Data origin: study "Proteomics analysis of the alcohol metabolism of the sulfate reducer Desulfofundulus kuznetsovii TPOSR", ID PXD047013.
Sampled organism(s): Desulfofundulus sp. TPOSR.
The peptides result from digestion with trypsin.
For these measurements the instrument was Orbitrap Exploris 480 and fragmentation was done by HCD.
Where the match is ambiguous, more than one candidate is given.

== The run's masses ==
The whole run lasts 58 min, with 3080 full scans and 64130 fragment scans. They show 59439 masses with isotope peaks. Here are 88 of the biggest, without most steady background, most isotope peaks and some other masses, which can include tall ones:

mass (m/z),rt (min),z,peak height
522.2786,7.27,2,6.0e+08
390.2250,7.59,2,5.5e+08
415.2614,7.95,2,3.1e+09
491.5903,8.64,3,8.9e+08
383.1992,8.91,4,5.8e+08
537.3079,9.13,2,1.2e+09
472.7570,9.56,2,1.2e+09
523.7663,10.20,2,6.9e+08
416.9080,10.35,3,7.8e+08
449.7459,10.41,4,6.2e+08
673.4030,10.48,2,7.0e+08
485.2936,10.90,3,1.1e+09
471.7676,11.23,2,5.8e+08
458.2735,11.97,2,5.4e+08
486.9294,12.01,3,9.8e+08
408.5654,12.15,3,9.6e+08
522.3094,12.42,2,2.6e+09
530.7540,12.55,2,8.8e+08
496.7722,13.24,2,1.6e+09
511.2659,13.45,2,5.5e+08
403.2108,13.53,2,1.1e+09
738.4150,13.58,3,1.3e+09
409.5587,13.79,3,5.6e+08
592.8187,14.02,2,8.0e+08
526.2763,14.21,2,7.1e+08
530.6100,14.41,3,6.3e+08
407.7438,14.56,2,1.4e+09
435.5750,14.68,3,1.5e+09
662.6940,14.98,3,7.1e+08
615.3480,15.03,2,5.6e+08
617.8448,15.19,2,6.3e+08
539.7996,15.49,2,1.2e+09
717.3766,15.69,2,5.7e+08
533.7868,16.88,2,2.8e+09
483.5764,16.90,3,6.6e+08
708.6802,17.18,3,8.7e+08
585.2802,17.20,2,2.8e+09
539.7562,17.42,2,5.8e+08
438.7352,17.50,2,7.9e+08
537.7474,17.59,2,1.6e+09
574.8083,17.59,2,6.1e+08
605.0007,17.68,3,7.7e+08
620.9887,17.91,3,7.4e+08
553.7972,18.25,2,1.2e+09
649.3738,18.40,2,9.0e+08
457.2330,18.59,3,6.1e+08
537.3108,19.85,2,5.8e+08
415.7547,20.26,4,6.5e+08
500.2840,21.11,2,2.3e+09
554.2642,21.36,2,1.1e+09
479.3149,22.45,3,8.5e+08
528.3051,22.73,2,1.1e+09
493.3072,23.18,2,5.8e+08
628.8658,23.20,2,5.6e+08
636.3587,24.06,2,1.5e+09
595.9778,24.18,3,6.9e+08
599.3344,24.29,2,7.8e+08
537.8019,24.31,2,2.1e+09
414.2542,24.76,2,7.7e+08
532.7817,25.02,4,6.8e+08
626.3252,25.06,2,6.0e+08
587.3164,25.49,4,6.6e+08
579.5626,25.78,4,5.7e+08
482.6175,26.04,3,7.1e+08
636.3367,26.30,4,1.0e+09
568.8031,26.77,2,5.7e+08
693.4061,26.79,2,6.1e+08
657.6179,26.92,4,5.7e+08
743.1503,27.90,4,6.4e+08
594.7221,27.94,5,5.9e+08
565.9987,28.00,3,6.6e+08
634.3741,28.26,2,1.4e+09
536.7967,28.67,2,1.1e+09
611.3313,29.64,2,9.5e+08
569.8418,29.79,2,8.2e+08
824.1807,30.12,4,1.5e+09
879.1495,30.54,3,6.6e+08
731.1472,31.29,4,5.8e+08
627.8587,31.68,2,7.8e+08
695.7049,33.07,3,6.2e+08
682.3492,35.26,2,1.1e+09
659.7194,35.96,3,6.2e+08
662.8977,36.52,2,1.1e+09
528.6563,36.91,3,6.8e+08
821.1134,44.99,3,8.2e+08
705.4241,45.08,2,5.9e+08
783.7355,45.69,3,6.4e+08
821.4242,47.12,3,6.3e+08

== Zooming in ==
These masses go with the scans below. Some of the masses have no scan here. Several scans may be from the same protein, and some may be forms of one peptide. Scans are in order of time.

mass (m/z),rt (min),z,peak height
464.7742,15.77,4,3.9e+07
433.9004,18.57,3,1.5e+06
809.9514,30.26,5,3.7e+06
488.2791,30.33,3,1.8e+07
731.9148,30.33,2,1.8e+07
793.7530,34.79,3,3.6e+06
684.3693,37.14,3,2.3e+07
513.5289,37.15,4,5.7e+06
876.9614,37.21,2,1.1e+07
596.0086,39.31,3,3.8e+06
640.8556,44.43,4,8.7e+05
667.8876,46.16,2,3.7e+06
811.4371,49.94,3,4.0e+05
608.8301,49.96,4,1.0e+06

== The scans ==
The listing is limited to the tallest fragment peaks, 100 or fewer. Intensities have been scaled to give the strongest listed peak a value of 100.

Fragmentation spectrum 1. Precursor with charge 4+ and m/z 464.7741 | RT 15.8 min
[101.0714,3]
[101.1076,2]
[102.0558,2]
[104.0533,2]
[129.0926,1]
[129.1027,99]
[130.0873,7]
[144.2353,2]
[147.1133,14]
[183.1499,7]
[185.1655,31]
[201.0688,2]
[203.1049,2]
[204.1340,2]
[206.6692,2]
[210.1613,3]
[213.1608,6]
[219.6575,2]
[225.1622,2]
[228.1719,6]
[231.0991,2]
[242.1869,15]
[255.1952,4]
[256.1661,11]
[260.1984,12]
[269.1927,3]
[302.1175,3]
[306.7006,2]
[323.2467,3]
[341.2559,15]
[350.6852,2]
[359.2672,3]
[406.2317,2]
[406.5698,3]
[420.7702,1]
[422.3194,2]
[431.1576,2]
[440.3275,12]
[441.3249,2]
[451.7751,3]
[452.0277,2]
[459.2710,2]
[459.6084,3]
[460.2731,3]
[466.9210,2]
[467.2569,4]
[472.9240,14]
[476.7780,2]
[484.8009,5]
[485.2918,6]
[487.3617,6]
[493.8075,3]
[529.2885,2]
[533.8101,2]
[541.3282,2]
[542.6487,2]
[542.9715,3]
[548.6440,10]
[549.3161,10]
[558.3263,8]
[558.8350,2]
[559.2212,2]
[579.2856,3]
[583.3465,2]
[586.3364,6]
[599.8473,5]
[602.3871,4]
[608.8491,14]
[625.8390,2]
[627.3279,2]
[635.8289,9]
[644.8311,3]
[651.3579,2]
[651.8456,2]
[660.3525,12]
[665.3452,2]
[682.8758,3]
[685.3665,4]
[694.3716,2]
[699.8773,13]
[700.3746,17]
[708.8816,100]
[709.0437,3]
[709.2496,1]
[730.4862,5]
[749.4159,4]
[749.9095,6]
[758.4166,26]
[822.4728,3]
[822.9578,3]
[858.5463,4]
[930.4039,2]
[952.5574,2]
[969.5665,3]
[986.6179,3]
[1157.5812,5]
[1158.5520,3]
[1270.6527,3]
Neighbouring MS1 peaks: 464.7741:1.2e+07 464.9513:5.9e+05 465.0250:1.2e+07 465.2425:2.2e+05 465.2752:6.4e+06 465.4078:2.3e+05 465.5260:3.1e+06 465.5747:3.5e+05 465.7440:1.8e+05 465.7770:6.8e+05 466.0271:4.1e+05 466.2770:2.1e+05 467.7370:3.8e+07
Candidate: not identified

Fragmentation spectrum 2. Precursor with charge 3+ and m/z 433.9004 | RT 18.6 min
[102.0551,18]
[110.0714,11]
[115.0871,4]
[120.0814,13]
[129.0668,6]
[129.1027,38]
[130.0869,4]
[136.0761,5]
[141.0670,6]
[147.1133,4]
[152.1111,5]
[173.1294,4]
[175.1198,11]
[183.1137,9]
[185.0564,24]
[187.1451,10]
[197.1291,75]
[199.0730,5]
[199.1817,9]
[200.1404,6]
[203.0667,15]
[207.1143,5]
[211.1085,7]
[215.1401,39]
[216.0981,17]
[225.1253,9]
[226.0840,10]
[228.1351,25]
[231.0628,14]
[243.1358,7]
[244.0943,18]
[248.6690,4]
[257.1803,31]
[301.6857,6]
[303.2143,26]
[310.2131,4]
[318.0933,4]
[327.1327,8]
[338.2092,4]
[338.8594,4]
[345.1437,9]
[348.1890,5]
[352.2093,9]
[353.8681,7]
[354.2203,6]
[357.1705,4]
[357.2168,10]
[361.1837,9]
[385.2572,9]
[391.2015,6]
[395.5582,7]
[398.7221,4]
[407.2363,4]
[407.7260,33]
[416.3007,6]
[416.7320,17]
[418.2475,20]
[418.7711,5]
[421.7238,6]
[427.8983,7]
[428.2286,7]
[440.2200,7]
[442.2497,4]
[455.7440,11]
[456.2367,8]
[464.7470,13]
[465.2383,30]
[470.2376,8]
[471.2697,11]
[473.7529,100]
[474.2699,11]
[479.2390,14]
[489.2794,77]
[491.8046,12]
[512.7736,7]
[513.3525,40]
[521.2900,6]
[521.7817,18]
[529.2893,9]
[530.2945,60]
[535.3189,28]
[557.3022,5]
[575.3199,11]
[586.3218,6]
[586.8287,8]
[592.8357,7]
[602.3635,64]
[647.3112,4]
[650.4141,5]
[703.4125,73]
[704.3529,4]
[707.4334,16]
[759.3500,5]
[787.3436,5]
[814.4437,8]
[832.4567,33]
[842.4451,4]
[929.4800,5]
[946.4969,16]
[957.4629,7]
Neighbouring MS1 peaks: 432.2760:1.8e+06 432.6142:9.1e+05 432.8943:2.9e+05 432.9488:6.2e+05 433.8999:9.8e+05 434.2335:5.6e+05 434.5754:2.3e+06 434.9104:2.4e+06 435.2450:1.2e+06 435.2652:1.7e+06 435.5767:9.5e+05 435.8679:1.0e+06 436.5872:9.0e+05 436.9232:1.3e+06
Candidate: GLGTHETEGRLK picked at isotope +2
Confidence in the match: high, 90%
Source protein: Aldehyde:ferredoxin oxidoreductase (SAMN02745219_02745, A0A1M6JYS5, Desulfofundulus thermosubterraneus)
Fragment ions:
mz,ion
147.1133,y1 +K
416.3007,y3 +RL
602.3635,y5 +EG
301.6857,y5^2
703.4125,y6 +T
352.2093,y6^2
832.4567,y7 +E
416.7320,y7^2
228.1351,b3 +GLG
129.1027,y1-18
130.0869,y1-17
814.4437,y7-18
407.7260,y7-18^2
200.1404,a3
102.0551,imm. E
110.0714,imm. H

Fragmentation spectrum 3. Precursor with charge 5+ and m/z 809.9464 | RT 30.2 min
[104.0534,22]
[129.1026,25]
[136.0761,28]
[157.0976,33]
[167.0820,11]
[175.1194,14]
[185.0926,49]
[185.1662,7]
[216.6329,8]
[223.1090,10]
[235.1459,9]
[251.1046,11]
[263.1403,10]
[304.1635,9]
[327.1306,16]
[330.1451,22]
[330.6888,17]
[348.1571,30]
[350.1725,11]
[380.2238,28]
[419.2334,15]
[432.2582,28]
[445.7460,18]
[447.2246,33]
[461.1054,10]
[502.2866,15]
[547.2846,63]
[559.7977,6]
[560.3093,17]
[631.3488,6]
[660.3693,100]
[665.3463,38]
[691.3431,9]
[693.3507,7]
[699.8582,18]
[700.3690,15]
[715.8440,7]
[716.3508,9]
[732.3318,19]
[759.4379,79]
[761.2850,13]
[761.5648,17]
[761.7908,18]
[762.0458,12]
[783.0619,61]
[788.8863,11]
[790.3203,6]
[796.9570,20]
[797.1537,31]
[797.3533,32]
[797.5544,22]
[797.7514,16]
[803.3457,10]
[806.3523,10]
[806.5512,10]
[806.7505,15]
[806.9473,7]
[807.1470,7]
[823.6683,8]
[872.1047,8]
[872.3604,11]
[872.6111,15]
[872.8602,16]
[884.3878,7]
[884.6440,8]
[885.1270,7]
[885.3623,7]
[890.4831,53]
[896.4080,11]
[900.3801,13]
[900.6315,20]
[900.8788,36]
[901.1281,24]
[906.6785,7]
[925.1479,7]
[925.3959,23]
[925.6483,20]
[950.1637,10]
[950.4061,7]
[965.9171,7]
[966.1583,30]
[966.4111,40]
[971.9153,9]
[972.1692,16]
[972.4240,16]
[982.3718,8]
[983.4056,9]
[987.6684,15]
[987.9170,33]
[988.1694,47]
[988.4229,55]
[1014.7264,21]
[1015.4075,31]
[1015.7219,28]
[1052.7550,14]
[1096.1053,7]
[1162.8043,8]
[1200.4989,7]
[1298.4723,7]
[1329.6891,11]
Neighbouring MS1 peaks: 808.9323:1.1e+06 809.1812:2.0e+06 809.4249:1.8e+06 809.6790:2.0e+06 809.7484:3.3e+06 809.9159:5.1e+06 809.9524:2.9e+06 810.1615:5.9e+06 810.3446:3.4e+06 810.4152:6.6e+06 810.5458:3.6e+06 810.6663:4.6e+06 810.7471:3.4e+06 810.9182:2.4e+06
Candidate: unidentified

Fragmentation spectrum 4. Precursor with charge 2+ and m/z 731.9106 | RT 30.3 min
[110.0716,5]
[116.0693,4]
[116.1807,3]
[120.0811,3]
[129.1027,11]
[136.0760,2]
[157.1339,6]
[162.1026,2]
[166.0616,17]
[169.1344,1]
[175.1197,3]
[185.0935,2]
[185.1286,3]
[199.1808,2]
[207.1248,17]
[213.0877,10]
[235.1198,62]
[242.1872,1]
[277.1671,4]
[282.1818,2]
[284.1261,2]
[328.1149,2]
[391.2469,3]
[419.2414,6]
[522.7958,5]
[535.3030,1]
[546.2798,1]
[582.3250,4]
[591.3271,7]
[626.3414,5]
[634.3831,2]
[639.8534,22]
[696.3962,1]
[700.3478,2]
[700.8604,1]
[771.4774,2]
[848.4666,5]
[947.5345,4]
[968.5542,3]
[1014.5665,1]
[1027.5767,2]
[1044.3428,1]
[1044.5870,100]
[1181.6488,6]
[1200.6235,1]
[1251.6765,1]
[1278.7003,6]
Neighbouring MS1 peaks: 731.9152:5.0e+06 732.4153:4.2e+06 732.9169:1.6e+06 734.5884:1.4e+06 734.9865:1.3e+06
Candidate: AIPHPVDVVNVFR
Confidence in the match: high, 90%
Source protein: CoA-binding domain-containing protein (SAMN02745219_02814, A0A1M6K841, Desulfofundulus thermosubterraneus)
Fragment ions:
mz,ion
175.1197,y1 +R
535.3030,y4 +NVF
848.4666,y7 +DVV
947.5345,y8 +V
1044.5870,y9 +P
522.7958,y9^2
1181.6488,y10 +H
591.3271,y10^2
1278.7003,y11 +P
639.8534,y11^2
696.3962,y12^2 +I
185.1286,b2 +AI
282.1818,b3 +P
419.2414,b4 +H
582.3250,y10-18^2
157.1339,a2
391.2469,a4
207.1248,int(PH-28)
235.1198,int(PH)
110.0716,imm. H
120.0811,imm. F

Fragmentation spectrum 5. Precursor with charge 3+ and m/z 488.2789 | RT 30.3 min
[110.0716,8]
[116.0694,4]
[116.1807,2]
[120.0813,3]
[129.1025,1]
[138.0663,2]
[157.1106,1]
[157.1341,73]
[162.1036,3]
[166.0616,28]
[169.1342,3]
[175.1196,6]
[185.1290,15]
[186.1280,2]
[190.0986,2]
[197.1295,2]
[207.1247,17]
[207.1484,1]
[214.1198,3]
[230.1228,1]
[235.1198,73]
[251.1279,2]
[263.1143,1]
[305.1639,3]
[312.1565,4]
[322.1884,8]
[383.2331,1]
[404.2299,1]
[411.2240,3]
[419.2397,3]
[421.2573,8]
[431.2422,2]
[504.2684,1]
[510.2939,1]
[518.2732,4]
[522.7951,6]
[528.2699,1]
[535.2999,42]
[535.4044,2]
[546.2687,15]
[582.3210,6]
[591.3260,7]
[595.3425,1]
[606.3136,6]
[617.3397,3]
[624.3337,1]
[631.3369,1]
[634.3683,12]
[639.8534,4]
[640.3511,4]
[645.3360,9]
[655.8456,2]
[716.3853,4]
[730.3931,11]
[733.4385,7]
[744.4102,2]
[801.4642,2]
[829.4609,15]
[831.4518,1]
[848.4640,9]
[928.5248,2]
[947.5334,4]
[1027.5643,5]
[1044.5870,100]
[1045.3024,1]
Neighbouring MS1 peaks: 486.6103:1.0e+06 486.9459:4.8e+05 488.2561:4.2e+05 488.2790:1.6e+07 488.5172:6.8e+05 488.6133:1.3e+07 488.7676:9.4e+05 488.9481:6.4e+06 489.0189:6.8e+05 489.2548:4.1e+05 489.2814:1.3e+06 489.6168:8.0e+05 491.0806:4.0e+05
Same neutral mass as scan 4, in a different charge state and at about the same time. The peaks in common include that scan's y1, y4, y7, y8, y9, y9^2, y10^2 and y11^2.
Candidate: AIPHPVDVVNVFR
Confidence in the match: very high, 99%
Source protein: CoA-binding domain-containing protein (SAMN02745219_02814, A0A1M6K841, Desulfofundulus thermosubterraneus)
Fragment ions:
mz,ion
175.1196,y1 +R
322.1884,y2 +F
421.2573,y3 +V
535.2999,y4 +N
634.3683,y5 +V
733.4385,y6 +V
848.4640,y7 +D
947.5334,y8 +V
1044.5870,y9 +P
522.7951,y9^2
591.3260,y10^2 +H
639.8534,y11^2 +P
185.1290,b2 +AI
419.2397,b4 +PH
730.3931,b7 +PVD
829.4609,b8 +V
928.5248,b9 +V
157.1106,y1-18
305.1639,y2-17
404.2299,y3-17
518.2732,y4-17
617.3397,y5-17
1027.5643,y9-17
582.3210,y10-18^2
631.3369,y11-17^2
157.1341,a2
801.4642,a8
169.1342,int(PV-28)
197.1295,int(PV)
207.1247,int(PH-28)
214.1198,int(VN)
235.1198,int(PH)
312.1565,int(PVD)
411.2240,int(PVDV)
431.2422,int(PHPV)
510.2939,int(PVDVV)
546.2687,int(PHPVD)
624.3337,int(PVDVVN)
645.3360,int(PHPVDV)
110.0716,imm. H
120.0813,imm. F
640.3511,y11^2 isotope

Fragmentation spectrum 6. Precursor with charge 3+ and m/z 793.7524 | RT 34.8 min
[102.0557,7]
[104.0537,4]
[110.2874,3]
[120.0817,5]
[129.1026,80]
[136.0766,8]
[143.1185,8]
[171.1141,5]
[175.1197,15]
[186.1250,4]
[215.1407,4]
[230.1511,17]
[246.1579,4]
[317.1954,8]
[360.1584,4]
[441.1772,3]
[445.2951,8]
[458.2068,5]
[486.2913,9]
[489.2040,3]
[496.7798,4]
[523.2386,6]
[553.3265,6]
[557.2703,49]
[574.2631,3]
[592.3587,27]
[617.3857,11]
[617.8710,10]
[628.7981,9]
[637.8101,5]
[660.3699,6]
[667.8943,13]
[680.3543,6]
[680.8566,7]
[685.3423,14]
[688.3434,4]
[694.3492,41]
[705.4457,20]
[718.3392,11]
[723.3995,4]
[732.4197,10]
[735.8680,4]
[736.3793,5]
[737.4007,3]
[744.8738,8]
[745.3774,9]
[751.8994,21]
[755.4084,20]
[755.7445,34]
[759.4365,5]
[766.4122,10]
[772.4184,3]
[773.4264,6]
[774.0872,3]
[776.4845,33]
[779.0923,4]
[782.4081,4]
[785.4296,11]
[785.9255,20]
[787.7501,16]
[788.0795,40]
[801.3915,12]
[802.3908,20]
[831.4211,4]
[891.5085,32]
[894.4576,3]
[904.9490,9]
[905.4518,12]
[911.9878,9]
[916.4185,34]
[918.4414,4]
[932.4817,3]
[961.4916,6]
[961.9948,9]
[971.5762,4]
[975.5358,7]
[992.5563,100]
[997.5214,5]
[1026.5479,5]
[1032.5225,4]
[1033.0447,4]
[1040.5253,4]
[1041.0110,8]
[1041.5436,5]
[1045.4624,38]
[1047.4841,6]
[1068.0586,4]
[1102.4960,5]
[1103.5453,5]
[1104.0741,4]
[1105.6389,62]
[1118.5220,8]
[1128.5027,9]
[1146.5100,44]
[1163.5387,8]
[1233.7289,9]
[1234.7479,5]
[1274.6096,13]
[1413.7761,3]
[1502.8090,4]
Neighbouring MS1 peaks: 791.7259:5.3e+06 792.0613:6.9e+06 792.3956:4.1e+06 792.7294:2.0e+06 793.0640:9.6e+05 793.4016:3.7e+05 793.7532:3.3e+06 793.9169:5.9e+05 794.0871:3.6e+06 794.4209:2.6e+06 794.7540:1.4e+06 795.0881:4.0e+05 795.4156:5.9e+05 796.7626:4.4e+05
Candidate: DGREVPFDETKITDAIFKAAR
Confidence in the match: very high, 99%
Source protein: Ribonucleoside-triphosphate reductase class III catalytic subunit (SAMN02745219_00654, A0A1M6CET6, Desulfofundulus thermosubterraneus)
Fragment ions:
mz,ion
175.1197,y1 +R
246.1579,y2 +A
317.1954,y3 +A
445.2951,y4 +K
592.3587,y5 +F
705.4457,y6 +I
776.4845,y7 +A
891.5085,y8 +D
992.5563,y9 +T
496.7798,y9^2
1105.6389,y10 +I
553.3265,y10^2
1233.7289,y11 +K
667.8943,y12^2 +T
732.4197,y13^2 +E
911.9878,y16^2 +PFD
755.4084,y20^3
458.2068,b4
557.2703,b5 +V
801.3915,b7 +PF
916.4185,b8 +D
1045.4624,b9 +E
523.2386,b9^2
1146.5100,b10 +T
1274.6096,b11 +K
637.8101,b11^2
694.3492,b12^2 +I
744.8738,b13^2 +T
802.3908,b14^2 +D
894.4576,b16^2 +AI
975.5358,y9-17
723.3995,y13-18^2
441.1772,b4-17
1128.5027,b10-18
628.7981,b11-18^2
685.3423,b12-18^2
735.8680,b13-18^2
1118.5220,a10
787.7501,parent-18^3
788.0795,parent-17^3
215.1407,int(IT)
230.1511,int(TK)
360.1584,int(PFD)
489.2040,int(PFDE)
718.3392,int(PFDETK)
102.0557,imm. E
120.0817,imm. F
745.3774,b13^2 isotope
755.7445,y20^3 isotope

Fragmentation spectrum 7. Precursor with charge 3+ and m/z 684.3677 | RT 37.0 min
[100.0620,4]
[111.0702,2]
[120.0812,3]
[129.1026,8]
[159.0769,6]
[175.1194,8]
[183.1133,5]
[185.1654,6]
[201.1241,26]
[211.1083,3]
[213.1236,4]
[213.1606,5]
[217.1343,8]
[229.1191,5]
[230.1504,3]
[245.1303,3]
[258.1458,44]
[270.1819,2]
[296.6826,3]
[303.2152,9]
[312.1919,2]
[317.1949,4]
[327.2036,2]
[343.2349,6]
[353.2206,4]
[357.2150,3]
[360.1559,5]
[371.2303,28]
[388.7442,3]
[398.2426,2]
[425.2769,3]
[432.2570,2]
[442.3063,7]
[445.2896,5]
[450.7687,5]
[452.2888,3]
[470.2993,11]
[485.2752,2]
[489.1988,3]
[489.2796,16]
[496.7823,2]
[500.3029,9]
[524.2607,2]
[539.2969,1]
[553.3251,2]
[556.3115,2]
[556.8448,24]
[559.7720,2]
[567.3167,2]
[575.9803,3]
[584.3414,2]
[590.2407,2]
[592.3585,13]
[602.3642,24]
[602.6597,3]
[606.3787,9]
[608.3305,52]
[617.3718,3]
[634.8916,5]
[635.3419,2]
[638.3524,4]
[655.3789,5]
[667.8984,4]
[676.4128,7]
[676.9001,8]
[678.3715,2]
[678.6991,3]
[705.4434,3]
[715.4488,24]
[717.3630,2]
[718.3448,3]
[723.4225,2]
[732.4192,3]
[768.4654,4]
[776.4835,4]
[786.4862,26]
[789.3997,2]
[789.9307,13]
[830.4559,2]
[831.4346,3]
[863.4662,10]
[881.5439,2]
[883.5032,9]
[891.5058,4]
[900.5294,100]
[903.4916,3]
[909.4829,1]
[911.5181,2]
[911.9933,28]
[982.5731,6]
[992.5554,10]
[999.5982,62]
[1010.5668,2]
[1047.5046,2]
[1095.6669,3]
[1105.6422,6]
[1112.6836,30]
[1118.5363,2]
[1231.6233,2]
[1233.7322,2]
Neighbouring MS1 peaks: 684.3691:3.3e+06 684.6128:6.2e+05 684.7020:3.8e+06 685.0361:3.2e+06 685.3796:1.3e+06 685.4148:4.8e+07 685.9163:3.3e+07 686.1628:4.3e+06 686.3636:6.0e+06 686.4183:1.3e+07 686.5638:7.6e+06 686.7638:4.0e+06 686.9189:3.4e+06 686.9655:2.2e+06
Compared with scan 6, this peptide measures about 328.15 Da lighter. Recurring here: scan 6's y9, y9^2, y10, y10^2, y11, y12^2, y13^2 and y16^2. Shifted by that mass: scan 6's b5 to 229.1191 (b2 here).
Candidate: EVPFDETKITDAIFKAAR
Confidence in the match: very high, 99%
Source protein: Ribonucleoside-triphosphate reductase class III catalytic subunit (SAMN02745219_00654, A0A1M6CET6, Desulfofundulus thermosubterraneus)
Fragment ions:
mz,ion
175.1194,y1 +R
317.1949,y3 +AA
445.2896,y4 +K
592.3585,y5 +F
296.6826,y5^2
705.4434,y6 +I
776.4835,y7 +A
388.7442,y7^2
891.5058,y8 +D
992.5554,y9 +T
496.7823,y9^2
1105.6422,y10 +I
553.3251,y10^2
1233.7322,y11 +K
617.3718,y11^2
667.8984,y12^2 +T
732.4192,y13^2 +E
789.9307,y14^2 +D
863.4662,y15^2 +F
575.9803,y15^3
911.9933,y16^2 +P
608.3305,y16^3
229.1191,b2 +EV
211.1083,b2-18
201.1241,a2
678.6991,parent-17^3
343.2349,int(TKI)
360.1559,int(PFD)
489.1988,int(PFDE)
718.3448,int(PFDETK)
120.0812,imm. F

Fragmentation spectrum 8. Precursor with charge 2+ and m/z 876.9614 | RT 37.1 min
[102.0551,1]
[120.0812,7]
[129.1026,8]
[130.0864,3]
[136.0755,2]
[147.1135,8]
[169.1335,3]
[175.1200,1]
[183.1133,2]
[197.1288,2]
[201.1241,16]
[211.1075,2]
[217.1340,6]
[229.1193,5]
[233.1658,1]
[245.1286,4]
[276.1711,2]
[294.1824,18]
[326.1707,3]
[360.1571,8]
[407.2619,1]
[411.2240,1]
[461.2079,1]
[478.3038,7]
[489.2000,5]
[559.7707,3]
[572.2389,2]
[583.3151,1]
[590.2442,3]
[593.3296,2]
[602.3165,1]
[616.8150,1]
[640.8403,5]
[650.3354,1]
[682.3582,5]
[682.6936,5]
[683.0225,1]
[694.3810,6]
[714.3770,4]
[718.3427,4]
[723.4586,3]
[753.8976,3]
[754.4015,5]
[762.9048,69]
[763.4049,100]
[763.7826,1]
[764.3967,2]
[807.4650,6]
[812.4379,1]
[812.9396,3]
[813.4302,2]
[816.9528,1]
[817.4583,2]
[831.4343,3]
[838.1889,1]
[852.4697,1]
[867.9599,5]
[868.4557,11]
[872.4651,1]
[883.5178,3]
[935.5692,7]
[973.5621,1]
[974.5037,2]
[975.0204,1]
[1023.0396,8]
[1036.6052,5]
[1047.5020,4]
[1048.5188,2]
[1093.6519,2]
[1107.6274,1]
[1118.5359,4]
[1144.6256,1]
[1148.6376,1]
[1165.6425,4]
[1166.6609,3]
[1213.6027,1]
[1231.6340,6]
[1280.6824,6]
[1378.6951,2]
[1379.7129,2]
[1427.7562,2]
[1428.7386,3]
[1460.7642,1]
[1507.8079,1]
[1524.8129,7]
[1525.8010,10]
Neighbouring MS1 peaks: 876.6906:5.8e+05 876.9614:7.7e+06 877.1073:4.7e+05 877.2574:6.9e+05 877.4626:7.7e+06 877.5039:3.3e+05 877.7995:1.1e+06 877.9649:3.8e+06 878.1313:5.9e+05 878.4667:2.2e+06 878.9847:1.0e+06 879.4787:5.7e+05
Compared with scan 7, this peptide measures about 298.17 Da lighter. Recurring here: scan 7's b2. Shifted by that mass: scan 7's y4 to 147.1135 (y1 here), y5 to 294.1824 (y2 here), y6 to 407.2619 (y3 here), y7 to 478.3038 (y4 here), y8 to 593.3296 (y5 here).
Candidate: EVPFDETKITDAIFK
Confidence in the match: very high, 99%
Source protein: Ribonucleoside-triphosphate reductase class III catalytic subunit (SAMN02745219_00654, A0A1M6CET6, Desulfofundulus thermosubterraneus)
Fragment ions:
mz,ion
147.1135,y1 +K
294.1824,y2 +F
407.2619,y3 +I
478.3038,y4 +A
593.3296,y5 +D
694.3810,y6 +T
807.4650,y7 +I
935.5692,y8 +K
1036.6052,y9 +T
1165.6425,y10 +E
1280.6824,y11 +D
640.8403,y11^2
1427.7562,y12 +F
714.3770,y12^2
1524.8129,y13 +P
762.9048,y13^2
812.4379,y14^2 +V
229.1193,b2 +EV
326.1707,b3 +P
129.1026,y1-18
130.0864,y1-17
276.1711,y2-18
1148.6376,y10-17
753.8976,y13-18^2
754.4015,y13-17^2
211.1075,b2-18
102.0551,a1
201.1241,a2
867.9599,parent-18^2
868.4557,parent-17^2
169.1335,int(VP-28)
197.1288,int(VP)
217.1340,int(PF-28)
245.1286,int(PF)
360.1571,int(PFD)
489.2000,int(PFDE)
590.2442,int(PFDET)
718.3427,int(PFDETK)
120.0812,imm. F
763.4049,y13^2 isotope

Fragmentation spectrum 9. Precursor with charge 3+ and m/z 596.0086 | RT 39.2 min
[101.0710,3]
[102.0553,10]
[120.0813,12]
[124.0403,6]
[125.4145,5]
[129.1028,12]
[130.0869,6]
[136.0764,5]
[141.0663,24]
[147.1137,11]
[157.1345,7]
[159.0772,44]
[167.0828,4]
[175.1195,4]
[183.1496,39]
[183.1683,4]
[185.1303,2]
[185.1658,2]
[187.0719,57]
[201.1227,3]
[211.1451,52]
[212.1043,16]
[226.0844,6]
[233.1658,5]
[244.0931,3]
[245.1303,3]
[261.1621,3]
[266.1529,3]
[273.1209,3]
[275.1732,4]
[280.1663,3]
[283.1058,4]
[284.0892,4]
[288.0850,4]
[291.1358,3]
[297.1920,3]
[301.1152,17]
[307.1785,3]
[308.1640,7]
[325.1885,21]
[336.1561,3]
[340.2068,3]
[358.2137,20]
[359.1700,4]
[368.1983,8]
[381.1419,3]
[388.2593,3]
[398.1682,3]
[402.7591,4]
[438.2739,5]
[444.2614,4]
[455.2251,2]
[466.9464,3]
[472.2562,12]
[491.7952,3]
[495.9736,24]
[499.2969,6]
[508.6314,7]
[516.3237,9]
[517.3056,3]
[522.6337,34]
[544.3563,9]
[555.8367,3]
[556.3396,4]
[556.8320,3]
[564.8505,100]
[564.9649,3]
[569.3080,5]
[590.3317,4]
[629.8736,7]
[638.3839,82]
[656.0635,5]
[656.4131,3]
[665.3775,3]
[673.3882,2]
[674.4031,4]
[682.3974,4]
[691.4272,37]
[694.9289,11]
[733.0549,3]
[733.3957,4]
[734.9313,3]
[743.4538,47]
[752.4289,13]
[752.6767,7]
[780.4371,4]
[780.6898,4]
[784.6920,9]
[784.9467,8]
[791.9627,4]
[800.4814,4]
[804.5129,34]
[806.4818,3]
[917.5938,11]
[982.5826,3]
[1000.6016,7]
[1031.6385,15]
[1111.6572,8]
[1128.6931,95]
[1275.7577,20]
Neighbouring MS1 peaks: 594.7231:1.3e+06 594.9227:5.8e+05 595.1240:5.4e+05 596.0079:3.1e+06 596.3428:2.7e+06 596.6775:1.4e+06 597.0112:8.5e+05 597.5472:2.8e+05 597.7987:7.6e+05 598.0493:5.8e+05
Candidate: GENPIFPNIIFRLQK
Confidence in the match: very high, 99%
Source protein: a variant or close relative of Ribonucleoside-triphosphate reductase class III catalytic subunit (SAMN02745219_00654, A0A1M6CET6, Desulfofundulus thermosubterraneus)
Fragment ions:
mz,ion
147.1137,y1 +K
275.1732,y2 +Q
388.2593,y3 +L
544.3563,y4 +R
691.4272,y5 +F
804.5129,y6 +I
402.7591,y6^2
917.5938,y7 +I
1031.6385,y8 +N
516.3237,y8^2
1128.6931,y9 +P
564.8505,y9^2
1275.7577,y10 +F
638.3839,y10^2
694.9289,y11^2 +I
743.4538,y12^2 +P
495.9736,y12^3
800.4814,y13^2 +N
187.0719,b2 +GE
301.1152,b3 +N
398.1682,b4 +P
129.1028,y1-18
130.0869,y1-17
674.4031,y5-17
1111.6572,y9-17
556.3396,y9-17^2
629.8736,y10-17^2
791.9627,y13-17^2
283.1058,b3-18
284.0892,b3-17
381.1419,b4-17
159.0772,a2
273.1209,a3
590.3317,parent-17^3
183.1496,int(PI-28)
211.1451,int(PI)
212.1043,int(NP)
226.0844,int(EN-18)
233.1658,int(IF-28)
244.0931,int(EN)
245.1303,int(FP)
261.1621,int(IF)
325.1885,int(NPI)
358.2137,int(PIF)
359.1700,int(FPN)
438.2739,int(PNII)
472.2562,int(NPIF)
569.3080,int(PIFPN)
682.3974,int(PIFPNI)
101.0710,imm. Q
102.0553,imm. E
120.0813,imm. F

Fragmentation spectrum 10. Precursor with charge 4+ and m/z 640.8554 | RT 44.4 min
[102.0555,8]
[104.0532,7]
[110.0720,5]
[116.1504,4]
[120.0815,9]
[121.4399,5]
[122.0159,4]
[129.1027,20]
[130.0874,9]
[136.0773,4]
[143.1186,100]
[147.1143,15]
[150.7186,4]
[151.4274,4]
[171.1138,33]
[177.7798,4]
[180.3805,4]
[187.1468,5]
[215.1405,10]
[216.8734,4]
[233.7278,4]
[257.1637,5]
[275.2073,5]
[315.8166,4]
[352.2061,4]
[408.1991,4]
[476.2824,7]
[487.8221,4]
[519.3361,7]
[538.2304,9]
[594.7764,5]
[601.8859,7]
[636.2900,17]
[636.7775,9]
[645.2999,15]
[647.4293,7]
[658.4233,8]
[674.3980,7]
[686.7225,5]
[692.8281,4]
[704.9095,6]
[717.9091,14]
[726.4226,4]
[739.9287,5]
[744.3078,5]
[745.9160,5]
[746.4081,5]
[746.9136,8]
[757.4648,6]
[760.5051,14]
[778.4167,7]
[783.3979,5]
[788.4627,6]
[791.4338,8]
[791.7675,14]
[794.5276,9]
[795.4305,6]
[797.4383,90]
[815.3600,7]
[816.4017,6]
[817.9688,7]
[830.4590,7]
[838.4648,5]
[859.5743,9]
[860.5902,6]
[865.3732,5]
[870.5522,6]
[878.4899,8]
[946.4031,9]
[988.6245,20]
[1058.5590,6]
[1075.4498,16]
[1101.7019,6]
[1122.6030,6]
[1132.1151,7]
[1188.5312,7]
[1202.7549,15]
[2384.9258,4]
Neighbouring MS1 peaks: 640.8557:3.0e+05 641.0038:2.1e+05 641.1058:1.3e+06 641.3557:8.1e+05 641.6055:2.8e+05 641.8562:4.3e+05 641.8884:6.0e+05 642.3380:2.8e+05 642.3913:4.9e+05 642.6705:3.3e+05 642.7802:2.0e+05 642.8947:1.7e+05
Candidate: AVGGEDRQTAMELTIEVLKMLKK
Confidence in the match: very high, 99%
Source protein: Ribonucleoside-triphosphate reductase class III catalytic subunit (SAMN02745219_00654, A0A1M6CET6, Desulfofundulus thermosubterraneus)
Fragment ions:
mz,ion
147.1143,y1 +K
275.2073,y2 +K
519.3361,y4 +ML
647.4293,y5 +K
760.5051,y6 +L
859.5743,y7 +V
988.6245,y8 +E
1101.7019,y9 +I
1202.7549,y10 +T
601.8859,y10^2
658.4233,y11^2 +L
788.4627,y13^2 +ME
778.4167,y20^3
797.4383,y21^3 +G
830.4590,y22^3 +V
171.1138,b2 +AV
129.1027,y1-18
130.0874,y1-17
143.1186,a2
215.1405,int(LT)
102.0555,imm. E
104.0532,imm. M

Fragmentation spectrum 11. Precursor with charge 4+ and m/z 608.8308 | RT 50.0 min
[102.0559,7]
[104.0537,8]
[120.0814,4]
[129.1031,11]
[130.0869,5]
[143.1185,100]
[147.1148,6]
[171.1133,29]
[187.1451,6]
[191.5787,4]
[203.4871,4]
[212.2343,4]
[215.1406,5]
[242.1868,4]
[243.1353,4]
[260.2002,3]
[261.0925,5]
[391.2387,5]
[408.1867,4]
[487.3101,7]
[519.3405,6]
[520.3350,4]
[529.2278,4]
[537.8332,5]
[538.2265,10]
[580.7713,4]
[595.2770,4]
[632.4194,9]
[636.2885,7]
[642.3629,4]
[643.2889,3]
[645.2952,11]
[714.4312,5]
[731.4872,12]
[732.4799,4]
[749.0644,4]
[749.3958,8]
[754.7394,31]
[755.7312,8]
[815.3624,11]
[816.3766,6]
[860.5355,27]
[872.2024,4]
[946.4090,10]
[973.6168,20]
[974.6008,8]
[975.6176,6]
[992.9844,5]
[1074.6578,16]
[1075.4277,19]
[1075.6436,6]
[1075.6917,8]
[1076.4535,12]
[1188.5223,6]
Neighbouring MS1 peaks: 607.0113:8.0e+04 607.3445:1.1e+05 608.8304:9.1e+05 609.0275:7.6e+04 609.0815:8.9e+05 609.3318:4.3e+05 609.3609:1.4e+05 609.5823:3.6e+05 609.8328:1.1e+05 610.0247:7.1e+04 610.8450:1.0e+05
Compared with scan 10, this peptide measures about 128.10 Da lighter. The peaks in common include that scan's b2 and y1. Moved by the same mass: that scan's y4 to 391.2387 (y3 here), y5 to 519.3405 (y4 here), y6 to 632.4194 (y5 here), y7 to 731.4872 (y6 here), y8 to 860.5355 (y7 here).
Candidate: AVGGEDRQTAMELTIEVLKMLK
Confidence in the match: very high, 99%
Source protein: Ribonucleoside-triphosphate reductase class III catalytic subunit (SAMN02745219_00654, A0A1M6CET6, Desulfofundulus thermosubterraneus)
Fragment ions:
mz,ion
147.1148,y1 +K
260.2002,y2 +L
391.2387,y3 +M
519.3405,y4 +K
632.4194,y5 +L
731.4872,y6 +V
860.5355,y7 +E
973.6168,y8 +I
487.3101,y8^2
1074.6578,y9 +T
537.8332,y9^2
754.7394,y20^3
171.1133,b2 +AV
529.2278,b6
129.1031,y1-18
130.0869,y1-17
242.1868,y2-18
143.1185,a2
187.1451,int(LT-28)
215.1406,int(LT)
243.1353,int(EL)
261.0925,int(ME)
102.0559,imm. E
104.0537,imm. M

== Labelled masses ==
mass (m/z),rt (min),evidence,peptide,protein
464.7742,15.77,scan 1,unassigned,-
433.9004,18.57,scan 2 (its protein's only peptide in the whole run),GLGTHETEGRLK picked at isotope +2,Aldehyde:ferredoxin oxidoreductase (A0A1M6JYS5) (rests on one peptide)
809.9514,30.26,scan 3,unassigned,-
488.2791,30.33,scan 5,AIPHPVDVVNVFR,CoA-binding domain-containing protein (A0A1M6K841)
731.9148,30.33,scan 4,AIPHPVDVVNVFR,CoA-binding domain-containing protein (A0A1M6K841)
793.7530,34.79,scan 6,DGREVPFDETKITDAIFKAAR,Ribonucleoside-triphosphate reductase class III catalytic subunit (A0A1M6CET6)
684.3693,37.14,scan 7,EVPFDETKITDAIFKAAR,Ribonucleoside-triphosphate reductase class III catalytic subunit (A0A1M6CET6)
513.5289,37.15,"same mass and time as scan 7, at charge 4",EVPFDETKITDAIFKAAR,Ribonucleoside-triphosphate reductase class III catalytic subunit (A0A1M6CET6)
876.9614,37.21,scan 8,EVPFDETKITDAIFK,Ribonucleoside-triphosphate reductase class III catalytic subunit (A0A1M6CET6)
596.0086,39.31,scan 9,GENPIFPNIIFRLQK,a variant or close relative of Ribonucleoside-triphosphate reductase class III catalytic subunit (A0A1M6CET6)
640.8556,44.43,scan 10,AVGGEDRQTAMELTIEVLKMLKK,Ribonucleoside-triphosphate reductase class III catalytic subunit (A0A1M6CET6)
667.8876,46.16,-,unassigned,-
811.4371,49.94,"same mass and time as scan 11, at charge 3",AVGGEDRQTAMELTIEVLKMLK,Ribonucleoside-triphosphate reductase class III catalytic subunit (A0A1M6CET6)
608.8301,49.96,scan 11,AVGGEDRQTAMELTIEVLKMLK,Ribonucleoside-triphosphate reductase class III catalytic subunit (A0A1M6CET6)

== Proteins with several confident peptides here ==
- Scans 6, 7, 8, 9, 10 and 11: 6 peptides of Ribonucleoside-triphosphate reductase class III catalytic subunit (SAMN02745219_00654, A0A1M6CET6, Desulfofundulus thermosubterraneus) or of its close relatives.